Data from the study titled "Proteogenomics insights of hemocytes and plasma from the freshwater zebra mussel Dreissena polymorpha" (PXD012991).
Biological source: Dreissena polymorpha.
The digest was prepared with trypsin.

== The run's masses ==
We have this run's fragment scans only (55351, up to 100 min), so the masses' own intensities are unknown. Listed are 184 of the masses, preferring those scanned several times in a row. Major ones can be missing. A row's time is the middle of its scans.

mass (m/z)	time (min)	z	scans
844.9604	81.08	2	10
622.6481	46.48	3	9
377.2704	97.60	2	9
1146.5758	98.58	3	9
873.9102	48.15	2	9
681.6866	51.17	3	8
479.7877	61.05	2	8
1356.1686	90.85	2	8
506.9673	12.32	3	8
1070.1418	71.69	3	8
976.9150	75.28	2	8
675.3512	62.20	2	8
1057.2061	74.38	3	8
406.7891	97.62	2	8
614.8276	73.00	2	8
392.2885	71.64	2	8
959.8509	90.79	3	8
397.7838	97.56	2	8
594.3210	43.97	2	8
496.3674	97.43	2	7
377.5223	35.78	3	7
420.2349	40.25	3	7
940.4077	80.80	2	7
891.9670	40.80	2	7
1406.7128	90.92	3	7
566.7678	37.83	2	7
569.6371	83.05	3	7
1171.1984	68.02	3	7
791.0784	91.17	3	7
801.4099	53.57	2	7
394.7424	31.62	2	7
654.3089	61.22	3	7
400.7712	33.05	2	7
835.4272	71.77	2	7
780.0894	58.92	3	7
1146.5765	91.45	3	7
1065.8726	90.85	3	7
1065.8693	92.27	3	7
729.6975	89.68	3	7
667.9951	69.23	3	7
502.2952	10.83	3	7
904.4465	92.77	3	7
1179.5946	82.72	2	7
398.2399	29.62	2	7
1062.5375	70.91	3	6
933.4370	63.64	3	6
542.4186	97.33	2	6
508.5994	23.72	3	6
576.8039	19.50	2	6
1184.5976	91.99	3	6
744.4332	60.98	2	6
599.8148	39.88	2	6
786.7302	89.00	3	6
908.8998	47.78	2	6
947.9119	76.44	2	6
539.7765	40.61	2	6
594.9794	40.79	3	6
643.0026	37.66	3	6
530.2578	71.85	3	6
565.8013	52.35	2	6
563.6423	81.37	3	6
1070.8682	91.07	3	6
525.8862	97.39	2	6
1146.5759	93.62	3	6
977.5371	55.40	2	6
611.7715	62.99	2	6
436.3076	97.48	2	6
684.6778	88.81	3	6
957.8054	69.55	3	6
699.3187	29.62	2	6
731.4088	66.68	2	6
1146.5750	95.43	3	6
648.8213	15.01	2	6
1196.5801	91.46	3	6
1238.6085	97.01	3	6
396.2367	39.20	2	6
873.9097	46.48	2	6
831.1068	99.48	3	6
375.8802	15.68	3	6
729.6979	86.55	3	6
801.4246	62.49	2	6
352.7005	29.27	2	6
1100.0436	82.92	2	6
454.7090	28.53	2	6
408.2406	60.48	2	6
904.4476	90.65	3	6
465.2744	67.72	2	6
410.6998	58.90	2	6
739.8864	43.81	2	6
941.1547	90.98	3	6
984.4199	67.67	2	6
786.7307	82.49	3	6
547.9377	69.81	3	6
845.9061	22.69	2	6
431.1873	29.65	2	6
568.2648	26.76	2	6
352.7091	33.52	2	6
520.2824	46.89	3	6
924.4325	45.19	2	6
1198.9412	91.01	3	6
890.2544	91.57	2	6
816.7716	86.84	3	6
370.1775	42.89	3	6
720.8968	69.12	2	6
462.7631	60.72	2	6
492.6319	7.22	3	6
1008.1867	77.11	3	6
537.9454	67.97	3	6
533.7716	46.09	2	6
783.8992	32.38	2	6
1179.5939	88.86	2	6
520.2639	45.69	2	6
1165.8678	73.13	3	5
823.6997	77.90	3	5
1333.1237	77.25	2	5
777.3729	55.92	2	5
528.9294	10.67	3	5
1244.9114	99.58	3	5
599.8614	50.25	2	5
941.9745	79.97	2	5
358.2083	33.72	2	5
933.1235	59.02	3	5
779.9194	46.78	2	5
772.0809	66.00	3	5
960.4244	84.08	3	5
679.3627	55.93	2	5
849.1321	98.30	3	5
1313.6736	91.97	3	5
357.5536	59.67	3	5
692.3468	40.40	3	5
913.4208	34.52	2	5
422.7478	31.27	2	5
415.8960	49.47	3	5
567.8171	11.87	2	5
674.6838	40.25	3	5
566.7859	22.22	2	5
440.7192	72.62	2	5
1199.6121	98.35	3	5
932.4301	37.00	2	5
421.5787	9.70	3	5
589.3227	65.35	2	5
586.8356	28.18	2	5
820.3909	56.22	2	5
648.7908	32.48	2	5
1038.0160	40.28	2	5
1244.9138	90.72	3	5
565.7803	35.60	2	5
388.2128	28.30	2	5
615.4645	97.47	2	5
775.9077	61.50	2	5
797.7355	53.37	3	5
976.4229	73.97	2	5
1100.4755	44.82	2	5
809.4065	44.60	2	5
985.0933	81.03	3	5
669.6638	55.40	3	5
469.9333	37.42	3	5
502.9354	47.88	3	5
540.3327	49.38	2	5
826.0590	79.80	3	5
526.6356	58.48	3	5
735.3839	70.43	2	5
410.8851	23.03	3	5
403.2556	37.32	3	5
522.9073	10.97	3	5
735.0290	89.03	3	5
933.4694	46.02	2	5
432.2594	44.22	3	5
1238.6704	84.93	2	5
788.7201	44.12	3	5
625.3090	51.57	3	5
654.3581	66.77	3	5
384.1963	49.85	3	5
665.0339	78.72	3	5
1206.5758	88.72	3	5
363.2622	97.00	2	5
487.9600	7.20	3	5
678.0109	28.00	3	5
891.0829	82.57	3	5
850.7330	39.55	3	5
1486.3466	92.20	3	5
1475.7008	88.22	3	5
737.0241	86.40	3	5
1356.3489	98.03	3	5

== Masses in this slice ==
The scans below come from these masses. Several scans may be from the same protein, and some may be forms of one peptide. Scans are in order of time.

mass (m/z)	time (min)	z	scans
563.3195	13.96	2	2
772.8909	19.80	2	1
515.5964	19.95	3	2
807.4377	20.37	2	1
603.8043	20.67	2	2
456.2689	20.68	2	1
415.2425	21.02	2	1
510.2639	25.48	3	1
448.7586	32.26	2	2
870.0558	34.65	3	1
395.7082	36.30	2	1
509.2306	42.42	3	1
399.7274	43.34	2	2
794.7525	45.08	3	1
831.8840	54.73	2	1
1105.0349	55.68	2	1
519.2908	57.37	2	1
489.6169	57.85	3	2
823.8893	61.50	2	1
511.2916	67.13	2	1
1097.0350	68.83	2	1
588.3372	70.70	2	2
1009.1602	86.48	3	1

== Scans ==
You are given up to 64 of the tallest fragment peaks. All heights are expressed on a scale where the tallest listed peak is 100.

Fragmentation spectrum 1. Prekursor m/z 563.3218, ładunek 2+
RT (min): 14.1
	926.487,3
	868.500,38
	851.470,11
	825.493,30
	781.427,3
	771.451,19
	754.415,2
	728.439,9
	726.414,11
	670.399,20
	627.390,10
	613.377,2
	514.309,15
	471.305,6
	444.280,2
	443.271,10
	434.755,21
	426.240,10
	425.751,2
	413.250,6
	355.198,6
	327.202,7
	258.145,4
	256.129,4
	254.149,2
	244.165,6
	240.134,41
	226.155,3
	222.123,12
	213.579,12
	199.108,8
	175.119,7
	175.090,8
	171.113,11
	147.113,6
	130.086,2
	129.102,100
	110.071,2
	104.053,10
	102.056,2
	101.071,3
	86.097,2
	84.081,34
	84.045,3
Fragment ions:
175.119 → y1 +R
443.271 → y3 +PK[+43.0058]
514.309 → y4 +A
613.377 → y5 +V
670.399 → y6 +G
771.451 → y7 +T
868.500 → y8 +P
434.755 → y8²⁺
258.145 → b2 +EK
355.198 → b3 +P
754.415 → y7-NH3
851.470 → y8-NH3
425.751 → y8-H2O²⁺
240.134 → b2-H2O
102.056 → a1
327.202 → a3
171.113 → int VA
199.108 → int PT
226.155 → int KP
256.129 → int PTG
84.045 → immonium E-H2O
84.081 → immonium K-NH3
Best candidate: EKPTGVAPK[+43.0058]R
How sure: highly likely

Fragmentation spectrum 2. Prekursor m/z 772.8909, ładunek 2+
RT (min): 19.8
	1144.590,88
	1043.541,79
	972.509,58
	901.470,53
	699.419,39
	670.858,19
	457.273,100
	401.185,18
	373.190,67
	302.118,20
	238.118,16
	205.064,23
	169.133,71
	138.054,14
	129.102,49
Fragment ions:
457.273 → y4
699.419 → y6 +NK
901.470 → y8 +SD
972.509 → y9 +A
1043.541 → y10 +A
1144.590 → y11 +T
670.858 → y13²⁺ +PV
205.064 → b2 +M[+15.9949]G
302.118 → b3 +P
401.185 → b4 +V
129.102 → y1-H2O
238.118 → b3-CH4SO
373.190 → a4
Best candidate: M[+15.9949]GPVTAASDNKPNVK
How sure: almost certain

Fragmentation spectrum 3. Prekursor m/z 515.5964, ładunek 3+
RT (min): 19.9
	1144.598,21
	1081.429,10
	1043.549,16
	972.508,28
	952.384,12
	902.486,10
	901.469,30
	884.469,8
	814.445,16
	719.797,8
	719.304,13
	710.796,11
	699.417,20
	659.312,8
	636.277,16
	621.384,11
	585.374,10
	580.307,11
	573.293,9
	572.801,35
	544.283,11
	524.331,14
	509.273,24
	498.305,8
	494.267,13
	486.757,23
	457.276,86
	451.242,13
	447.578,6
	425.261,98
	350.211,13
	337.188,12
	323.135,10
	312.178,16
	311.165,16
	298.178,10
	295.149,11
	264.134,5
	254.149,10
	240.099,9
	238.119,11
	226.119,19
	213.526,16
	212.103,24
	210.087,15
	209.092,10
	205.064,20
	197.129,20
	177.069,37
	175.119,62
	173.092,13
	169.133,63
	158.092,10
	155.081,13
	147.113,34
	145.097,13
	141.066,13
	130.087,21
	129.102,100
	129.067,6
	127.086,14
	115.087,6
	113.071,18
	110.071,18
The same neutral mass as scan 2, in a different charge state and at about the same time. The peaks in common include that scan's b2, y4, y6, y8, y9, y10 and y11.
Fragment ions:
147.113 → y1 +K
457.276 → y4 +PNV
585.374 → y5 +K
699.417 → y6 +N
350.211 → y6²⁺
814.445 → y7 +D
901.469 → y8 +S
451.242 → y8²⁺
972.508 → y9 +A
486.757 → y9²⁺
1043.549 → y10 +A
1144.598 → y11 +T
572.801 → y11²⁺
447.578 → y13³⁺ +PV
205.064 → b2 +M[+15.9949]G
129.102 → y1-H2O
130.087 → y1-NH3
141.066 → b2-CH4SO
238.119 → b3-CH4SO
337.188 → b4-CH4SO
509.273 → b6-CH4SO
580.307 → b7-CH4SO
177.069 → a2
494.267 → prec-CH4SO³⁺
254.149 → int GPV
298.178 → int PVT
Best candidate: M[+15.9949]GPVTAASDNKPNVK
How sure: almost certain

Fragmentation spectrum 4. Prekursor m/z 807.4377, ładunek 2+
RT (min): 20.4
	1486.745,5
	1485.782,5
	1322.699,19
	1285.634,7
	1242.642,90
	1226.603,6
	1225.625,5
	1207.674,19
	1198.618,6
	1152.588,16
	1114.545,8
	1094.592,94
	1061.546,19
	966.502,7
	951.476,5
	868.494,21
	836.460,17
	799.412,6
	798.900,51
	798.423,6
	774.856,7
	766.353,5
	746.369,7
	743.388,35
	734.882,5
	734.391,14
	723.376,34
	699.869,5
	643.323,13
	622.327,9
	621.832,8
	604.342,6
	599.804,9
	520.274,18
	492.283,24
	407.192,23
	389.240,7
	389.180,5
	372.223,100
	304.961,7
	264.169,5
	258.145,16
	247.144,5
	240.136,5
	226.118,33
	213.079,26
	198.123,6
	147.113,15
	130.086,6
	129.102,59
Fragment ions:
147.113 → y1 +K
372.223 → y3 +PQ
868.494 → y7
1094.592 → y9 +PE
1207.674 → y10 +L
604.342 → y10²⁺
1322.699 → y11 +D
1485.782 → y12 +Y
743.388 → y12²⁺
407.192 → b3 +KYD
520.274 → b4 +L
746.369 → b6 +PE
1242.642 → b10
621.832 → b10²⁺
734.391 → b12²⁺ +PQ
129.102 → y1-H2O
130.086 → y1-NH3
258.145 → y2-NH3
723.376 → y6-NH3
734.882 → y12-NH3²⁺
389.180 → b3-H2O
1225.625 → b10-NH3
264.169 → a2
492.283 → a4
798.423 → prec-H2O²⁺
198.123 → int PQ-CO
226.118 → int PQ
Best candidate: KYDLPEKRPDPQK
How sure: almost certain

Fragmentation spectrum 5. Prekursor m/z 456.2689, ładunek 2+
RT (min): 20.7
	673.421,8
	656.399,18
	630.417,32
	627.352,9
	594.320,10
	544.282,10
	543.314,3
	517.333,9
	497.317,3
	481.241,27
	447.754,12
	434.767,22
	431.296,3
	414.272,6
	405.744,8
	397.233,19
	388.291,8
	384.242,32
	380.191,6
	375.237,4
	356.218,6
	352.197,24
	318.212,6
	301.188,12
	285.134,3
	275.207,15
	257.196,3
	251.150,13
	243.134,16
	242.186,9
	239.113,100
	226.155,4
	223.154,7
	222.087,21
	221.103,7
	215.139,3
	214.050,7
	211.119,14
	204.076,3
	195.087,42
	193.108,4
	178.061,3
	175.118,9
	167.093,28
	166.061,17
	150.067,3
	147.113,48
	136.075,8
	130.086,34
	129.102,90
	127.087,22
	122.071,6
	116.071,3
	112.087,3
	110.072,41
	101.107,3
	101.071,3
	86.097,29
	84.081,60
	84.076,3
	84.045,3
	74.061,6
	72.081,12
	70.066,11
Fragment ions:
147.113 → y1 +K
318.212 → y2 +K[+43.0058]
431.296 → y3 +I
673.421 → y5 +LE
405.744 → y6²⁺ +H
239.113 → b2 +TH
352.197 → b3 +L
481.241 → b4 +E
594.320 → b5 +I
129.102 → y1-H2O
130.086 → y1-NH3
301.188 → y2-NH3
414.272 → y3-NH3
543.314 → y4-NH3
656.399 → y5-NH3
397.233 → y6-NH3²⁺
221.103 → b2-H2O
74.061 → a1
211.119 → a2
447.754 → prec-NH3²⁺
215.139 → int LE-CO
223.154 → int HL-CO
243.134 → int LE
251.150 → int HL
356.218 → int LEI
380.191 → int HLE
84.045 → immonium E-H2O
84.081 → immonium K-NH3
86.097 → immonium L/I
101.107 → immonium K
110.072 → immonium H
Best candidate: THLEIK[+43.0058]K
How sure: highly likely

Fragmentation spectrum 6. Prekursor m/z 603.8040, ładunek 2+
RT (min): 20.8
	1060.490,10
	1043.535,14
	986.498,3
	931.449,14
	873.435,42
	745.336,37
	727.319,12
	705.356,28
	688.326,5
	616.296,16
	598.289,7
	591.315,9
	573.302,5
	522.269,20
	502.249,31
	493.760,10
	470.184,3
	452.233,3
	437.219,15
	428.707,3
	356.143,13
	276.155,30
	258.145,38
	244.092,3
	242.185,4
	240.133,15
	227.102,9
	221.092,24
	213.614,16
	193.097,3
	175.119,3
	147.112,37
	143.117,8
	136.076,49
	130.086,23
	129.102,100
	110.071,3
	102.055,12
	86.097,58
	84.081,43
Fragment ions:
147.112 → y1 +K
276.155 → y2 +E
502.249 → y4 +PE
616.296 → y5 +N
745.336 → y6 +E
873.435 → y7 +K
437.219 → y7²⁺
493.760 → y8²⁺ +I
1043.535 → y9 +G
522.269 → y9²⁺
221.092 → b2 +YG
591.315 → b5 +IKE
705.356 → b6 +N
931.449 → b8 +PE
1060.490 → b9 +E
129.102 → y1-H2O
130.086 → y1-NH3
258.145 → y2-H2O
727.319 → y6-H2O
428.707 → y7-NH3²⁺
573.302 → b5-H2O
688.326 → b6-NH3
193.097 → a2
227.102 → int PE
242.185 → int IK
244.092 → int EN
356.143 → int PEE
470.184 → int ENPE
84.081 → immonium K-NH3
86.097 → immonium L/I
102.055 → immonium E
136.076 → immonium Y
Best candidate: YGIKENPEEK
How sure: almost certain

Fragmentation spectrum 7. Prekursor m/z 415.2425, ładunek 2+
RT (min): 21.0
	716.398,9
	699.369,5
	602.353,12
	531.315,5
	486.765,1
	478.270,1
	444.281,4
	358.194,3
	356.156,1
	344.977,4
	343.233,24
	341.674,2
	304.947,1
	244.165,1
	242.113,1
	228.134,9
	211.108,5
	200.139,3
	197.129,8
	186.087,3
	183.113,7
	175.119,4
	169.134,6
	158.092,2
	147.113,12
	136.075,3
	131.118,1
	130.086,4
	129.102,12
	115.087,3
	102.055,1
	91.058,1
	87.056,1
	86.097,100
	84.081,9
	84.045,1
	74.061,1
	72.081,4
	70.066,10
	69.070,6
Fragment ions:
147.113 → y1 +K
343.233 → y3 +PV
444.281 → y4 +T
531.315 → y5 +S
602.353 → y6 +A
716.398 → y7 +N
228.134 → b2 +IN
129.102 → y1-H2O
130.086 → y1-NH3
699.369 → y7-NH3
211.108 → b2-NH3
200.139 → a2
158.092 → int NA-CO
169.134 → int PV-CO
186.087 → int NA
197.129 → int PV
70.066 → immonium P
72.081 → immonium V
74.061 → immonium T
84.081 → immonium K-NH3
86.097 → immonium L/I
87.056 → immonium N
Best candidate: INASTPVK
How sure: almost certain

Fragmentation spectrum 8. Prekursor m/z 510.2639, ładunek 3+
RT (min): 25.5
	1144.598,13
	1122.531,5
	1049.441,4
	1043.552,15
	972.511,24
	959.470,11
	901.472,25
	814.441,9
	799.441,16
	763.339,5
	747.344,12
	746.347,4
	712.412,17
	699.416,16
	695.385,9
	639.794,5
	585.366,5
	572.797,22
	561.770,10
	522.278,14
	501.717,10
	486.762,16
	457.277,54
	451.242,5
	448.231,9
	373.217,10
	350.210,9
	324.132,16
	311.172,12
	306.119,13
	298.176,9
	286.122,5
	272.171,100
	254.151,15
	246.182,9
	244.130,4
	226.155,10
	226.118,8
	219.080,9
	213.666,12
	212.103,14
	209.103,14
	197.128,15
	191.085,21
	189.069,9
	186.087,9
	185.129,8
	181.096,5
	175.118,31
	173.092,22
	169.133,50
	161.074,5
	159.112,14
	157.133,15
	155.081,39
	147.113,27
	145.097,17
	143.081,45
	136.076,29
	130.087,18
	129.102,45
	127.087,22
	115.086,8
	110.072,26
Compared with scan 2, this peptide measures about 16.00 Da lighter. The peaks in common include scan 2's y4, y6, y8, y9, y10 and y11. Shifted by that mass: that scan's b2 to 189.069, b3 to 286.122.
Fragment ions:
147.113 → y1 +K
246.182 → y2 +V
457.277 → y4 +PN
585.366 → y5 +K
699.416 → y6 +N
350.210 → y6²⁺
814.441 → y7 +D
901.472 → y8 +S
451.242 → y8²⁺
972.511 → y9 +A
486.762 → y9²⁺
1043.552 → y10 +A
522.278 → y10²⁺
1144.598 → y11 +T
572.797 → y11²⁺
189.069 → b2 +MG
286.122 → b3 +P
129.102 → y1-H2O
130.087 → y1-NH3
161.074 → a2
226.118 → int TAA-H2O
244.130 → int TAA
254.151 → int GPV
298.176 → int PVT
311.172 → int PNV
Best candidate: MGPVTAASDNKPNVK
How sure: almost certain

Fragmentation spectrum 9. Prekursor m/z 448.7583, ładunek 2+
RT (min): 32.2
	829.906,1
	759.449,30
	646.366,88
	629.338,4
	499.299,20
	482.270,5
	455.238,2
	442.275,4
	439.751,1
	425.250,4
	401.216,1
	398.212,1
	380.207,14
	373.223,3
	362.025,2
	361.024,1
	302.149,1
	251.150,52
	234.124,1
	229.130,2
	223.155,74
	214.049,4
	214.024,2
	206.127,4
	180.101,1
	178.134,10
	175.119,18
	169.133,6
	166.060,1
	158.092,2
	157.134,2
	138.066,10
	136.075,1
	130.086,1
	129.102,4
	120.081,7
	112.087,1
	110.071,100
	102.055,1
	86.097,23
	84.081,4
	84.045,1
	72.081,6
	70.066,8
Fragment ions:
175.119 → y1 +R
442.275 → y4 +PVA
499.299 → y5 +G
646.366 → y6 +F
759.449 → y7 +L
251.150 → b2 +HL
398.212 → b3 +F
455.238 → b4 +G
158.092 → y1-NH3
229.130 → y2-NH3
425.250 → y4-NH3
482.270 → y5-NH3
629.338 → y6-NH3
380.207 → b3-H2O
223.155 → a2
439.751 → prec-H2O²⁺
302.149 → int FGP
401.216 → int FGPV
70.066 → immonium P
72.081 → immonium V
86.097 → immonium L/I
110.071 → immonium H
112.087 → immonium R-NH3
120.081 → immonium F
Best candidate: HLFGPVAR
How sure: almost certain

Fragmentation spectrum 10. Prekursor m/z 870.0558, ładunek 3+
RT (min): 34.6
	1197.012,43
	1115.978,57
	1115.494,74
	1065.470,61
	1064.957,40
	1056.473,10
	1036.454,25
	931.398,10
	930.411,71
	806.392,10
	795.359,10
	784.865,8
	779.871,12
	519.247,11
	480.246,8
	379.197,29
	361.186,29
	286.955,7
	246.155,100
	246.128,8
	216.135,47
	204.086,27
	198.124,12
Fragment ions:
246.155 → y2 +AR
361.186 → y3 +D
519.247 → y5 +AS
795.359 → y7 +FE
779.871 → y14²⁺
930.411 → y17²⁺ +GED
1036.454 → y19²⁺ +PD
1064.957 → y20²⁺ +G
1115.494 → y21²⁺ +T
1197.012 → y22²⁺ +Y
216.135 → b2 +SK
379.197 → b3 +Y
480.246 → b4 +T
198.124 → b2-H2O
1115.978 → b21-NH3²⁺
Best candidate: SKYTGPDGEDRYGASTQFEASDAR
How sure: highly likely

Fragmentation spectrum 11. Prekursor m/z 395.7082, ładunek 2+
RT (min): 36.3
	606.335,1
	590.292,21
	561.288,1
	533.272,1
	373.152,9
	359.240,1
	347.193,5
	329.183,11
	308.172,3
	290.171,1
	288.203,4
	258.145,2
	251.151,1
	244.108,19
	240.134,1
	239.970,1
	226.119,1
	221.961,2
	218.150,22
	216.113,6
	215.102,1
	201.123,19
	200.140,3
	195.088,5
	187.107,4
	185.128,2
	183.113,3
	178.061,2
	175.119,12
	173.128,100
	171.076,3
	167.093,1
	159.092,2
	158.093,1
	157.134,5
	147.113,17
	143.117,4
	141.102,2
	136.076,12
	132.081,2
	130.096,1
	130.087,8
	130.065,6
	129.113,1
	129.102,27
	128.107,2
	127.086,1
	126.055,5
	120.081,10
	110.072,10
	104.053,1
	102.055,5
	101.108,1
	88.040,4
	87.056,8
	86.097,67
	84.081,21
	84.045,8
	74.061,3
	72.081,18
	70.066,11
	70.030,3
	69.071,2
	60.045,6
Fragment ions:
147.113 → y1 +K
218.150 → y2 +A
347.193 → y3 +E
533.272 → y4 +W
590.292 → y5 +G
201.123 → b2 +SL
258.145 → b3 +G
129.102 → y1-H2O
130.087 → y1-NH3
200.140 → y2-H2O
329.183 → y3-H2O
183.113 → b2-H2O
240.134 → b3-H2O
60.045 → a1
173.128 → a2
216.113 → int GW-CO
244.108 → int GW
373.152 → int GWE
84.045 → immonium E-H2O
84.081 → immonium K-NH3
86.097 → immonium L/I
101.108 → immonium K
102.055 → immonium E
159.092 → immonium W
Best candidate: SLGWEAK
How sure: almost certain

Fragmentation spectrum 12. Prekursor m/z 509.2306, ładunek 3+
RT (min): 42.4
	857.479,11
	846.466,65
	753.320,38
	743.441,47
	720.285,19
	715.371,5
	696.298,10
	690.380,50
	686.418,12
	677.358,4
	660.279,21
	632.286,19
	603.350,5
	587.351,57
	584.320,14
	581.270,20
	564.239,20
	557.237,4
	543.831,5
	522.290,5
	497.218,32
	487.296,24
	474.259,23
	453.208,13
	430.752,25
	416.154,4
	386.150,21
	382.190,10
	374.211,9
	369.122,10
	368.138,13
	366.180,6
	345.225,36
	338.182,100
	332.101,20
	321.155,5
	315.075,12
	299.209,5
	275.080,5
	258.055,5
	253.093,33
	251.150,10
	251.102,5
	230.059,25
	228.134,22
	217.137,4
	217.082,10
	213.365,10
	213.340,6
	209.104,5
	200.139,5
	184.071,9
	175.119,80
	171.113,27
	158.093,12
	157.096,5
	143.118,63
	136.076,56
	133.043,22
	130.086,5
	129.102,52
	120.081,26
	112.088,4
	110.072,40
Fragment ions:
175.119 → y1 +R
338.182 → y2 +Y
453.208 → y3 +D
581.270 → y4 +Q
696.298 → y5 +D
753.320 → y6 +G
382.190 → b3 +MLH
497.218 → b4 +D
660.279 → b5 +Y
158.093 → y1-NH3
321.155 → y2-NH3
564.239 → y4-NH3
217.137 → a2
632.286 → a5
366.180 → int LHD
416.154 → int HDY
110.072 → immonium H
112.088 → immonium R-NH3
136.076 → immonium Y
Best candidate: MLHDYIGDQDYR
How sure: almost certain
Likely interfering peptide: C[+57.0215]NGVLEGIR/2 at m/z 509.26, with b2 275.080, b3 332.101, y3 345.225, y5 587.351, y6 686.418, y7 743.441, y8 857.479

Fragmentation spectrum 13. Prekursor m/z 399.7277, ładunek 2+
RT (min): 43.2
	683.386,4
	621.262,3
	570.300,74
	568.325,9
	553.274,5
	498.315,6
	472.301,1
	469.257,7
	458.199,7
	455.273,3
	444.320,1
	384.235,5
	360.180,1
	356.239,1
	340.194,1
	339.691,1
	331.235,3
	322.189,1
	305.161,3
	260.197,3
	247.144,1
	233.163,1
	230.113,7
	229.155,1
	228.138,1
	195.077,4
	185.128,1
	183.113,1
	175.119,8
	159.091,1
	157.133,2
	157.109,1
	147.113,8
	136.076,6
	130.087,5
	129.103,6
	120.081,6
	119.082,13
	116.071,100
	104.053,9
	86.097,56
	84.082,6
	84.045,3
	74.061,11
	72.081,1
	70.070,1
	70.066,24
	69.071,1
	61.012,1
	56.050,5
Fragment ions:
116.071 → y1 +P
229.155 → y2 +L
384.235 → b3 +RNL
455.273 → b4 +A
228.138 → b4²⁺
570.300 → b5 +D
683.386 → b6 +L
553.274 → b5-NH3
356.239 → a3
157.133 → int LA-CO
185.128 → int LA
70.066 → immonium P
86.097 → immonium L/I
Best candidate: RNLADLP
How sure: highly likely
Likely interfering peptide: ERGDYMLAIK/3 at m/z 399.21, with y1 147.113, y2 260.197, y3 331.235, y4 444.320, b4 458.199, b5 621.262

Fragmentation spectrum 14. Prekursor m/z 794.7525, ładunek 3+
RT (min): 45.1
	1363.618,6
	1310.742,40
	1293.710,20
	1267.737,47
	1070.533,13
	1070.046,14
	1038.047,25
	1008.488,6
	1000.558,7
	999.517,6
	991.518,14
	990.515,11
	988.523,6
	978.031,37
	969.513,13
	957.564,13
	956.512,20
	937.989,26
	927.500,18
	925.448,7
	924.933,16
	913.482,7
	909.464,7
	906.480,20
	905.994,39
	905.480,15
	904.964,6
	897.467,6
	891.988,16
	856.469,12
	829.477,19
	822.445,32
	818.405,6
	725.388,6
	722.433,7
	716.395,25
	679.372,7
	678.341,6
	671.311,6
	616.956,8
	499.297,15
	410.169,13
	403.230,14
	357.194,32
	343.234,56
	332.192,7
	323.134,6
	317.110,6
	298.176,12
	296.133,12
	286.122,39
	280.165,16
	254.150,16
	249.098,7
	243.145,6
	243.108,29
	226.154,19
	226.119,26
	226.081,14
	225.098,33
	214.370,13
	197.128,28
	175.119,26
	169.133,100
Fragment ions: nothing assigned
Best candidate: none found

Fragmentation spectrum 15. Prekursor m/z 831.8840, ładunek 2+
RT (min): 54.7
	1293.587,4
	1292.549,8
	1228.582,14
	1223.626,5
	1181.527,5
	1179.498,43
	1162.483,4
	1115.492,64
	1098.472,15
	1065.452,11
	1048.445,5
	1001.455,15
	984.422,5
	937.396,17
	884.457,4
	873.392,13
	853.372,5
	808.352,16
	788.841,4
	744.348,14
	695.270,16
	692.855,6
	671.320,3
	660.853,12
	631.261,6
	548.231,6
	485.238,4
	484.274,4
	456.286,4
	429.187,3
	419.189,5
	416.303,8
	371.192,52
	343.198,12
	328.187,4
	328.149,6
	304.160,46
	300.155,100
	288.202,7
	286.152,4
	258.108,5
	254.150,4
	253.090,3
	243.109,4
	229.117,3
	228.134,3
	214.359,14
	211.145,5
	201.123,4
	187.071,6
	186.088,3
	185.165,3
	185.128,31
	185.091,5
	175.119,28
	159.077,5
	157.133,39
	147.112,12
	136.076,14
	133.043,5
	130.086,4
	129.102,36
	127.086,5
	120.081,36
Fragment ions:
175.119 → y1 +R
304.160 → y2 +E
419.189 → y3 +D
548.231 → y4 +E
695.270 → y5 +M[+15.9949]
808.352 → y6 +I
937.396 → y7 +E
1065.452 → y8 +Q
1179.498 → y9 +N
185.128 → b2 +AL
300.155 → b3 +D
371.192 → b4 +A
484.274 → b5 +I
286.152 → y2-H2O
744.348 → y6-CH4SO
873.392 → y7-CH4SO
1001.455 → y8-CH4SO
1115.492 → y9-CH4SO
1162.483 → y9-NH3
1228.582 → y10-CH4SO
157.133 → a2
343.198 → a4
159.077 → int DA-CO
187.071 → int DA
201.123 → int LD-CO
228.134 → int IN
229.117 → int LD
243.109 → int NQ
258.108 → int QE
485.238 → int INQE
Best candidate: ALDAINQEIM[+15.9949]EDER
How sure: almost certain

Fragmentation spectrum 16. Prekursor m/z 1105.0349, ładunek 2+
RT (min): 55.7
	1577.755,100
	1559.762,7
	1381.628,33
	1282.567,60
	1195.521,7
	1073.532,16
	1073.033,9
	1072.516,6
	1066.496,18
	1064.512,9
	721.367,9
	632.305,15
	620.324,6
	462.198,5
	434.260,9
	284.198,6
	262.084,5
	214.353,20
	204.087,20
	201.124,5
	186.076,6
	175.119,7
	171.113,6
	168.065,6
Fragment ions:
434.260 → y4
620.324 → y6 +AD
721.367 → y7 +T
1066.496 → y10 +TED
1195.521 → y11 +E
1282.567 → y12 +S
1381.628 → y13 +V
1577.755 → y15 +PV
171.113 → b2 +VA
284.198 → b3 +L
632.305 → b6 +SNM[+15.9949]
1559.762 → y15-H2O
1073.033 → prec-CH4SO²⁺
201.124 → int LS
262.084 → int NM[+15.9949]
462.198 → int LSNM[+15.9949]
1073.532 → prec-CH4SO²⁺ M+1
Best candidate: VALSNM[+15.9949]PVVSETEDTADSSLK
How sure: almost certain

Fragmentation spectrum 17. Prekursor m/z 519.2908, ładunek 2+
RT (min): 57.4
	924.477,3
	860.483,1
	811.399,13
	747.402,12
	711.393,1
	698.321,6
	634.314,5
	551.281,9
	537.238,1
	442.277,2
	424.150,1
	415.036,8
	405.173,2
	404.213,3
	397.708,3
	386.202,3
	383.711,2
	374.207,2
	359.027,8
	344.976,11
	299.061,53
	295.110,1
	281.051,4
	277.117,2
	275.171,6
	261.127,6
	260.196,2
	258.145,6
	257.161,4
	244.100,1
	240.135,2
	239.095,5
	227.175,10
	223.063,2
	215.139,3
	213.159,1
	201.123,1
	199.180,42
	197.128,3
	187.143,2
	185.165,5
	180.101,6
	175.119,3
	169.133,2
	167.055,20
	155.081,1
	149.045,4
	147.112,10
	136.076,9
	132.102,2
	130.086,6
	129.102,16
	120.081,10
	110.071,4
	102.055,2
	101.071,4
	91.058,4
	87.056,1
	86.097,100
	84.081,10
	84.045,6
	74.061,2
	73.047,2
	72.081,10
Fragment ions:
147.112 → y1 +K
275.171 → y2 +Q
404.213 → y3 +E
551.281 → y4 +F
698.321 → y5 +M[+15.9949]
811.399 → y6 +L
924.477 → y7 +I
227.175 → b2 +LI
129.102 → y1-H2O
130.086 → y1-NH3
257.161 → y2-H2O
258.145 → y2-NH3
386.202 → y3-H2O
634.314 → y5-CH4SO
747.402 → y6-CH4SO
860.483 → y7-CH4SO
199.180 → a2
261.127 → int LM[+15.9949]
277.117 → int FE
295.110 → int M[+15.9949]F
405.173 → int FEQ
424.150 → int M[+15.9949]FE
537.238 → int LM[+15.9949]FE
84.045 → immonium E-H2O
84.081 → immonium K-NH3
86.097 → immonium L/I
101.071 → immonium Q
102.055 → immonium E
120.081 → immonium F
Best candidate: LILM[+15.9949]FEQK
How sure: almost certain

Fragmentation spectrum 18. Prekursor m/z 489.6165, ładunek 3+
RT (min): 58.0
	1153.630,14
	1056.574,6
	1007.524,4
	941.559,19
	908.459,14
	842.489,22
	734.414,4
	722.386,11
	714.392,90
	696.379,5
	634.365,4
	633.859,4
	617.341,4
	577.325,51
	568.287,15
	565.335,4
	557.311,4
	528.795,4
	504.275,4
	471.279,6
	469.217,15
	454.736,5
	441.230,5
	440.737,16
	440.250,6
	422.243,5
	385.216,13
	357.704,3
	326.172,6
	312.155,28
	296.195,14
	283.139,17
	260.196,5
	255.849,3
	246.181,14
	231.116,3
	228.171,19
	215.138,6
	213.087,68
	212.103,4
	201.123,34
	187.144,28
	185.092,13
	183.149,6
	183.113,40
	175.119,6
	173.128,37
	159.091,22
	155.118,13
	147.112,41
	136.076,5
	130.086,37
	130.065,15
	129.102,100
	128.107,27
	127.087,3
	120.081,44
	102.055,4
Fragment ions:
147.112 → y1 +K
246.181 → y2 +V
617.341 → y5 +NAW
714.392 → y6 +P
357.704 → y6²⁺
842.489 → y7 +K
941.559 → y8 +V
471.279 → y8²⁺
1056.574 → y9 +D
528.795 → y9²⁺
1153.630 → y10 +P
577.325 → y10²⁺
385.216 → y10³⁺
633.859 → y11²⁺ +L
201.123 → b2 +VT
129.102 → y1-H2O
130.086 → y1-NH3
228.171 → y2-H2O
183.113 → b2-H2O
296.195 → b3-H2O
173.128 → a2
185.092 → int PD-CO
187.144 → int TL-CO
212.103 → int PN
213.087 → int PD
215.138 → int TL
283.139 → int PNA
312.155 → int PDV
326.172 → int LPD
440.250 → int PDVK
469.217 → int PNAW
568.287 → int PNAWV
159.091 → immonium W
634.365 → y11²⁺ M+1
Best candidate: VTLPDVKPNAWVK
How sure: almost certain

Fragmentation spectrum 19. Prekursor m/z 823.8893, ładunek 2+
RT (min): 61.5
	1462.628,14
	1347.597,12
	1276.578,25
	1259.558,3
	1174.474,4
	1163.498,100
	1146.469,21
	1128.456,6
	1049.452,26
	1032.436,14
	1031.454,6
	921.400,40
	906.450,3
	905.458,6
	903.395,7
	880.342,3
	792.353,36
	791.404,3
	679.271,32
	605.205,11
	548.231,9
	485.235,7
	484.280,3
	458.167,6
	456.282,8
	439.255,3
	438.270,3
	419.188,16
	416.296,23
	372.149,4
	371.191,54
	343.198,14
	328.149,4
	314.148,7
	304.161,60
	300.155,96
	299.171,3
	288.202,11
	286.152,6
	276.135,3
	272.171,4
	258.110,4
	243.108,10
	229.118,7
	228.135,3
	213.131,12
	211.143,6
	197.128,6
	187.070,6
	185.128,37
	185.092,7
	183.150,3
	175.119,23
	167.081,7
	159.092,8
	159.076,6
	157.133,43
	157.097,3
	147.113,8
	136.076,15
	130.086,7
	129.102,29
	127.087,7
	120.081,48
Against scan 15, this peptide measures about 15.99 Da lighter. The peaks in common include scan 15's b2, b3, b4, b5, y1, y2, y3 and y4. Shifted by that mass: that scan's y5 to 679.271, y6 to 792.353, y7 to 921.400, y8 to 1049.452, y9 to 1163.498.
Fragment ions:
175.119 → y1 +R
304.161 → y2 +E
419.188 → y3 +D
548.231 → y4 +E
679.271 → y5 +M
792.353 → y6 +I
921.400 → y7 +E
1049.452 → y8 +Q
1163.498 → y9 +N
1276.578 → y10 +I
1462.628 → y12 +DA
185.128 → b2 +AL
300.155 → b3 +D
371.191 → b4 +A
484.280 → b5 +I
286.152 → y2-H2O
903.395 → y7-H2O
1031.454 → y8-H2O
1032.436 → y8-NH3
1146.469 → y9-NH3
1259.558 → y10-NH3
157.133 → a2
343.198 → a4
456.282 → a5
159.076 → int DA-CO
187.070 → int DA
228.135 → int IN
229.118 → int LD
243.108 → int NQ
258.110 → int QE
299.171 → int AIN
372.149 → int NQE
485.235 → int INQE
Best candidate: ALDAINQEIMEDER
How sure: almost certain

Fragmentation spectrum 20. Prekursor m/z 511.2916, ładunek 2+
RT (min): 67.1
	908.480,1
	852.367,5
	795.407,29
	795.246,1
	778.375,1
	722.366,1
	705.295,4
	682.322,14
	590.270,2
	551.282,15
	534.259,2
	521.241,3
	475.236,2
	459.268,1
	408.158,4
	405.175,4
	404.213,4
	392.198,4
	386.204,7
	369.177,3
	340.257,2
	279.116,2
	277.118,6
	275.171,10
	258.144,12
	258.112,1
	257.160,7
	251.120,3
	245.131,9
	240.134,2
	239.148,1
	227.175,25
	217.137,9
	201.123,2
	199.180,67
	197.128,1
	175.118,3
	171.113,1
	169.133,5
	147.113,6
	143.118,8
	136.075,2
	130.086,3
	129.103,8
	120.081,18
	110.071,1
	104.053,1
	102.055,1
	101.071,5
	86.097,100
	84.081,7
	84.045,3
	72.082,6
Against scan 17, this peptide measures about 16.00 Da lighter. Shared peaks include scan 17's b2, y1, y2, y3 and y4. Moved by the same mass: that scan's y5 to 682.322, y6 to 795.407.
Fragment ions:
147.113 → y1 +K
275.171 → y2 +Q
404.213 → y3 +E
551.282 → y4 +F
682.322 → y5 +M
795.407 → y6 +L
227.175 → b2 +LI
340.257 → b3 +L
129.103 → y1-H2O
130.086 → y1-NH3
257.160 → y2-H2O
258.144 → y2-NH3
386.204 → y3-H2O
534.259 → y4-NH3
778.375 → y6-NH3
199.180 → a2
217.137 → int LM-CO
245.131 → int LM
251.120 → int MF-CO
277.118 → int FE
279.116 → int MF
392.198 → int LMF
405.175 → int FEQ
408.158 → int MFE
521.241 → int LMFE
84.045 → immonium E-H2O
84.081 → immonium K-NH3
86.097 → immonium L/I
101.071 → immonium Q
102.055 → immonium E
104.053 → immonium M
120.081 → immonium F
Best candidate: LILMFEQK
How sure: almost certain

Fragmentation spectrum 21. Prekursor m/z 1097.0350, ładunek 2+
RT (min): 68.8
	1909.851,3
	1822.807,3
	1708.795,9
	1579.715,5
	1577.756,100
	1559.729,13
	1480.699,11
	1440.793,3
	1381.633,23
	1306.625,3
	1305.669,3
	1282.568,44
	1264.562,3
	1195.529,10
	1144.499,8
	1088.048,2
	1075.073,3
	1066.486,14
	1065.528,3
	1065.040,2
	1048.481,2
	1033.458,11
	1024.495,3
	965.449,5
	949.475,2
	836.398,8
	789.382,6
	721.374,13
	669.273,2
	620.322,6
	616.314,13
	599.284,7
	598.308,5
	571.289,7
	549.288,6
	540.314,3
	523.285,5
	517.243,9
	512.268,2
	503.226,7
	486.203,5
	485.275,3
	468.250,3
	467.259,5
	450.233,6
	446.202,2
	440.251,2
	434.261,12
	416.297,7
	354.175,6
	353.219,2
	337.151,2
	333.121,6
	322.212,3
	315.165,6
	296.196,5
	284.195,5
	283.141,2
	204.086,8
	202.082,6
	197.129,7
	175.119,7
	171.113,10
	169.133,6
Against scan 16, the neutral mass is about 16.00 Da lighter. Recurring here: scan 16's y4, y6, y7, y10, y11, y12, y13 and y15. Moved by the same mass: scan 16's b6 to 616.314.
Fragment ions:
434.261 → y4
549.288 → y5 +D
620.322 → y6 +A
721.374 → y7 +T
836.398 → y8 +D
965.449 → y9 +E
1066.486 → y10 +T
1195.529 → y11 +E
1282.568 → y12 +S
1381.633 → y13 +V
1480.699 → y14 +V
1577.756 → y15 +P
789.382 → y15²⁺
1708.795 → y16 +M
1909.851 → y18 +SN
171.113 → b2 +VA
284.195 → b3 +L
485.275 → b5 +SN
616.314 → b6 +M
1048.481 → y10-H2O
1264.562 → y12-H2O
1559.729 → y15-H2O
353.219 → b4-H2O
467.259 → b5-H2O
468.250 → b5-NH3
598.308 → b6-H2O
599.284 → b6-NH3
169.133 → int PV-CO
197.129 → int PV
202.082 → int SN
296.196 → int PVV
315.165 → int LSN
333.121 → int SNM
512.268 → int PVVSE
Best candidate: VALSNMPVVSETEDTADSSLK
How sure: almost certain

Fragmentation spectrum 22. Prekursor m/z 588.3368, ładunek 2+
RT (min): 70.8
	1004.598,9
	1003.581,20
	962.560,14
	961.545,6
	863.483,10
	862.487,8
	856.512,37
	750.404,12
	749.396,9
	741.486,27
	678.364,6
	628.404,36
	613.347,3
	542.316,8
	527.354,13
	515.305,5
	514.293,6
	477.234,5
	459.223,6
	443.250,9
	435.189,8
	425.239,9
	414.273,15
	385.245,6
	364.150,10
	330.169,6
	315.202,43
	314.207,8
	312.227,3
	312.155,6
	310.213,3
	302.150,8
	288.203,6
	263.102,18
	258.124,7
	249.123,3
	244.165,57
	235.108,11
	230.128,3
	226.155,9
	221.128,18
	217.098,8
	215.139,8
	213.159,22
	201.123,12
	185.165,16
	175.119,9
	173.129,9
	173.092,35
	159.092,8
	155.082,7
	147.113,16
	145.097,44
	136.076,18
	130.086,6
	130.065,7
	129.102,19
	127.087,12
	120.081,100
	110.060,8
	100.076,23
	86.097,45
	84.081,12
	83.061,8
Fragment ions:
147.113 → y1 +K
244.165 → y2 +P
315.202 → y3 +A
414.273 → y4 +V
527.354 → y5 +L
628.404 → y6 +T
741.486 → y7 +I
856.512 → y8 +D
1003.581 → y9 +F
173.092 → b2 +AT
435.189 → b4 +FD
129.102 → y1-H2O
130.086 → y1-NH3
226.155 → y2-H2O
155.082 → b2-H2O
302.150 → b3-H2O
145.097 → a2
185.165 → int LV-CO
213.159 → int LV
215.139 → int IT
221.128 → int TF-CO
235.108 → int FD-CO
249.123 → int TF
263.102 → int FD
314.207 → int TLV
364.150 → int TFD
385.245 → int TLVA
443.250 → int DITL
477.234 → int TFDI
84.081 → immonium K-NH3
86.097 → immonium L/I
120.081 → immonium F
Best candidate: ATFDITLVAPK
How sure: almost certain

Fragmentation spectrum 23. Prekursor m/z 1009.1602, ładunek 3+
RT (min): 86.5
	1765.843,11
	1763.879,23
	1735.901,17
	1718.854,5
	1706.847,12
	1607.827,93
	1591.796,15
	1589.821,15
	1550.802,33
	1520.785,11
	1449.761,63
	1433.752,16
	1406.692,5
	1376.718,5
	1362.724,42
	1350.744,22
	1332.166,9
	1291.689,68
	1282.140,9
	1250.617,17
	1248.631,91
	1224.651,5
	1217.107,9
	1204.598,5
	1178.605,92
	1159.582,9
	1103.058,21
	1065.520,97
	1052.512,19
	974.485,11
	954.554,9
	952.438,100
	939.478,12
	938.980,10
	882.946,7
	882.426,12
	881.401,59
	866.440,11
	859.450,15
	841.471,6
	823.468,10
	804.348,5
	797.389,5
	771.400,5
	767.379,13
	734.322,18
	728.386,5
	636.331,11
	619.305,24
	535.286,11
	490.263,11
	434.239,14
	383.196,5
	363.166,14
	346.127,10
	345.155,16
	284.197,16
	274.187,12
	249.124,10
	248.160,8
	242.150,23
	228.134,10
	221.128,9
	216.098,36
Fragment ions:
248.160 → y2 +TK
434.239 → y3 +W
535.286 → y4 +T
636.331 → y5 +T
767.379 → y6 +M
866.440 → y7 +V
1052.512 → y9 +GE
1248.631 → y11 +PV
1376.718 → y12 +K
1433.752 → y13 +G
1520.785 → y14 +S
1591.796 → y15 +A
1706.847 → y16 +D
1763.879 → y17 +G
882.426 → y17²⁺
938.980 → y18²⁺ +L
974.485 → y19²⁺ +A
1103.058 → y21²⁺ +WA
1159.582 → y22²⁺ +L
1217.107 → y23²⁺ +D
1332.166 → y25²⁺ +TE
216.098 → b2 +NT
363.166 → b3 +F
619.305 → y5-NH3
345.155 → b3-H2O
804.348 → b7-NH3
242.150 → int ALG
346.127 → int TED
939.478 → y18²⁺ M+1
Best candidate: NTFTEDLWAALGDASGKPVGEVMTTWTK
How sure: almost certain
Likely interfering peptide: GILQGTSALLLAFDESEVR/2 at m/z 1010.04, with y2 274.187, b3 284.197, y4 490.263, y7 881.401, y8 952.438, y9 1065.520, y10 1178.605, y11 1291.689, y12 1362.724, y13 1449.761, y14 1550.802, y15 1607.827

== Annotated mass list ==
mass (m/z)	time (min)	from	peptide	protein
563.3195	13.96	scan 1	EKPTGVAPK[+43.0058]R	EF-hand domain-containing protein (A0A9D4CHF6)
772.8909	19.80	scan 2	M[+15.9949]GPVTAASDNKPNVK	Uncharacterized protein (A0A9D4LA33)
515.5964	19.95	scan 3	M[+15.9949]GPVTAASDNKPNVK	Uncharacterized protein (A0A9D4LA33)
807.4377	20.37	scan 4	KYDLPEKRPDPQK	EF-hand domain-containing protein (A0A9D4CHF6)
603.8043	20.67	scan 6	YGIKENPEEK	EF-hand domain-containing protein (A0A9D4CHF6)
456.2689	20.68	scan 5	THLEIK[+43.0058]K	EF-hand domain-containing protein (A0A9D4CHF6)
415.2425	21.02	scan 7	INASTPVK	Uncharacterized protein (A0A9D4LA33)
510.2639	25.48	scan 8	MGPVTAASDNKPNVK	Uncharacterized protein (A0A9D4LA33)
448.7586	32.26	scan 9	HLFGPVAR	Aminopeptidase (A0A9D4DQQ9)
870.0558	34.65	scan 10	SKYTGPDGEDRYGASTQFEASDAR	Aminopeptidase (A0A9D4DQQ9)
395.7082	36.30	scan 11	SLGWEAK	Aminopeptidase (A0A9D4DQQ9)
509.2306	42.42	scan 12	MLHDYIGDQDYR	Aminopeptidase (A0A9D4DQQ9)
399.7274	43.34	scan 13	RNLADLP	EF-hand domain-containing protein (A0A9D4CHF6)
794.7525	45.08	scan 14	unassigned	-
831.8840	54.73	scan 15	ALDAINQEIM[+15.9949]EDER	EF-hand domain-containing protein (A0A9D4CHF6)
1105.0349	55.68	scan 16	VALSNM[+15.9949]PVVSETEDTADSSLK	Aminopeptidase (A0A9D4DQQ9)
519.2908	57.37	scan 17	LILM[+15.9949]FEQK	EF-hand domain-containing protein (A0A9D4CHF6)
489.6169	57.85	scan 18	VTLPDVKPNAWVK	Aminopeptidase (A0A9D4DQQ9)
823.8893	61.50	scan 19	ALDAINQEIMEDER	EF-hand domain-containing protein (A0A9D4CHF6)
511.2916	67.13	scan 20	LILMFEQK	EF-hand domain-containing protein (A0A9D4CHF6)
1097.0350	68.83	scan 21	VALSNMPVVSETEDTADSSLK	Aminopeptidase (A0A9D4DQQ9)
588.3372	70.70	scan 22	ATFDITLVAPK	Aminopeptidase (A0A9D4DQQ9)
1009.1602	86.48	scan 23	NTFTEDLWAALGDASGKPVGEVMTTWTK	Aminopeptidase (A0A9D4DQQ9)

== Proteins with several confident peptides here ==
- Scans 1, 4, 5, 6, 13, 15, 17, 19 and 20: 7 peptides of EF-hand domain-containing protein (DPMN_051188, A0A9D4CHF6). These scans cover residues 31-67, 113-119, 151-158 and 163-178 of its 178 residues.
- Scans 2, 3, 7 and 8: 2 peptides of Uncharacterized protein (DPMN_097179, A0A9D4LA33). These scans cover residues 168-190 of its 197 residues.
- Scans 9, 10, 11, 12, 16, 18, 21, 22 and 23: 8 peptides of Aminopeptidase (DPMN_188354, A0A9D4DQQ9). These scans cover residues 201-224, 237-247, 250-270, 486-497, 511-538, 607-619 and 720-734 of its 757 residues.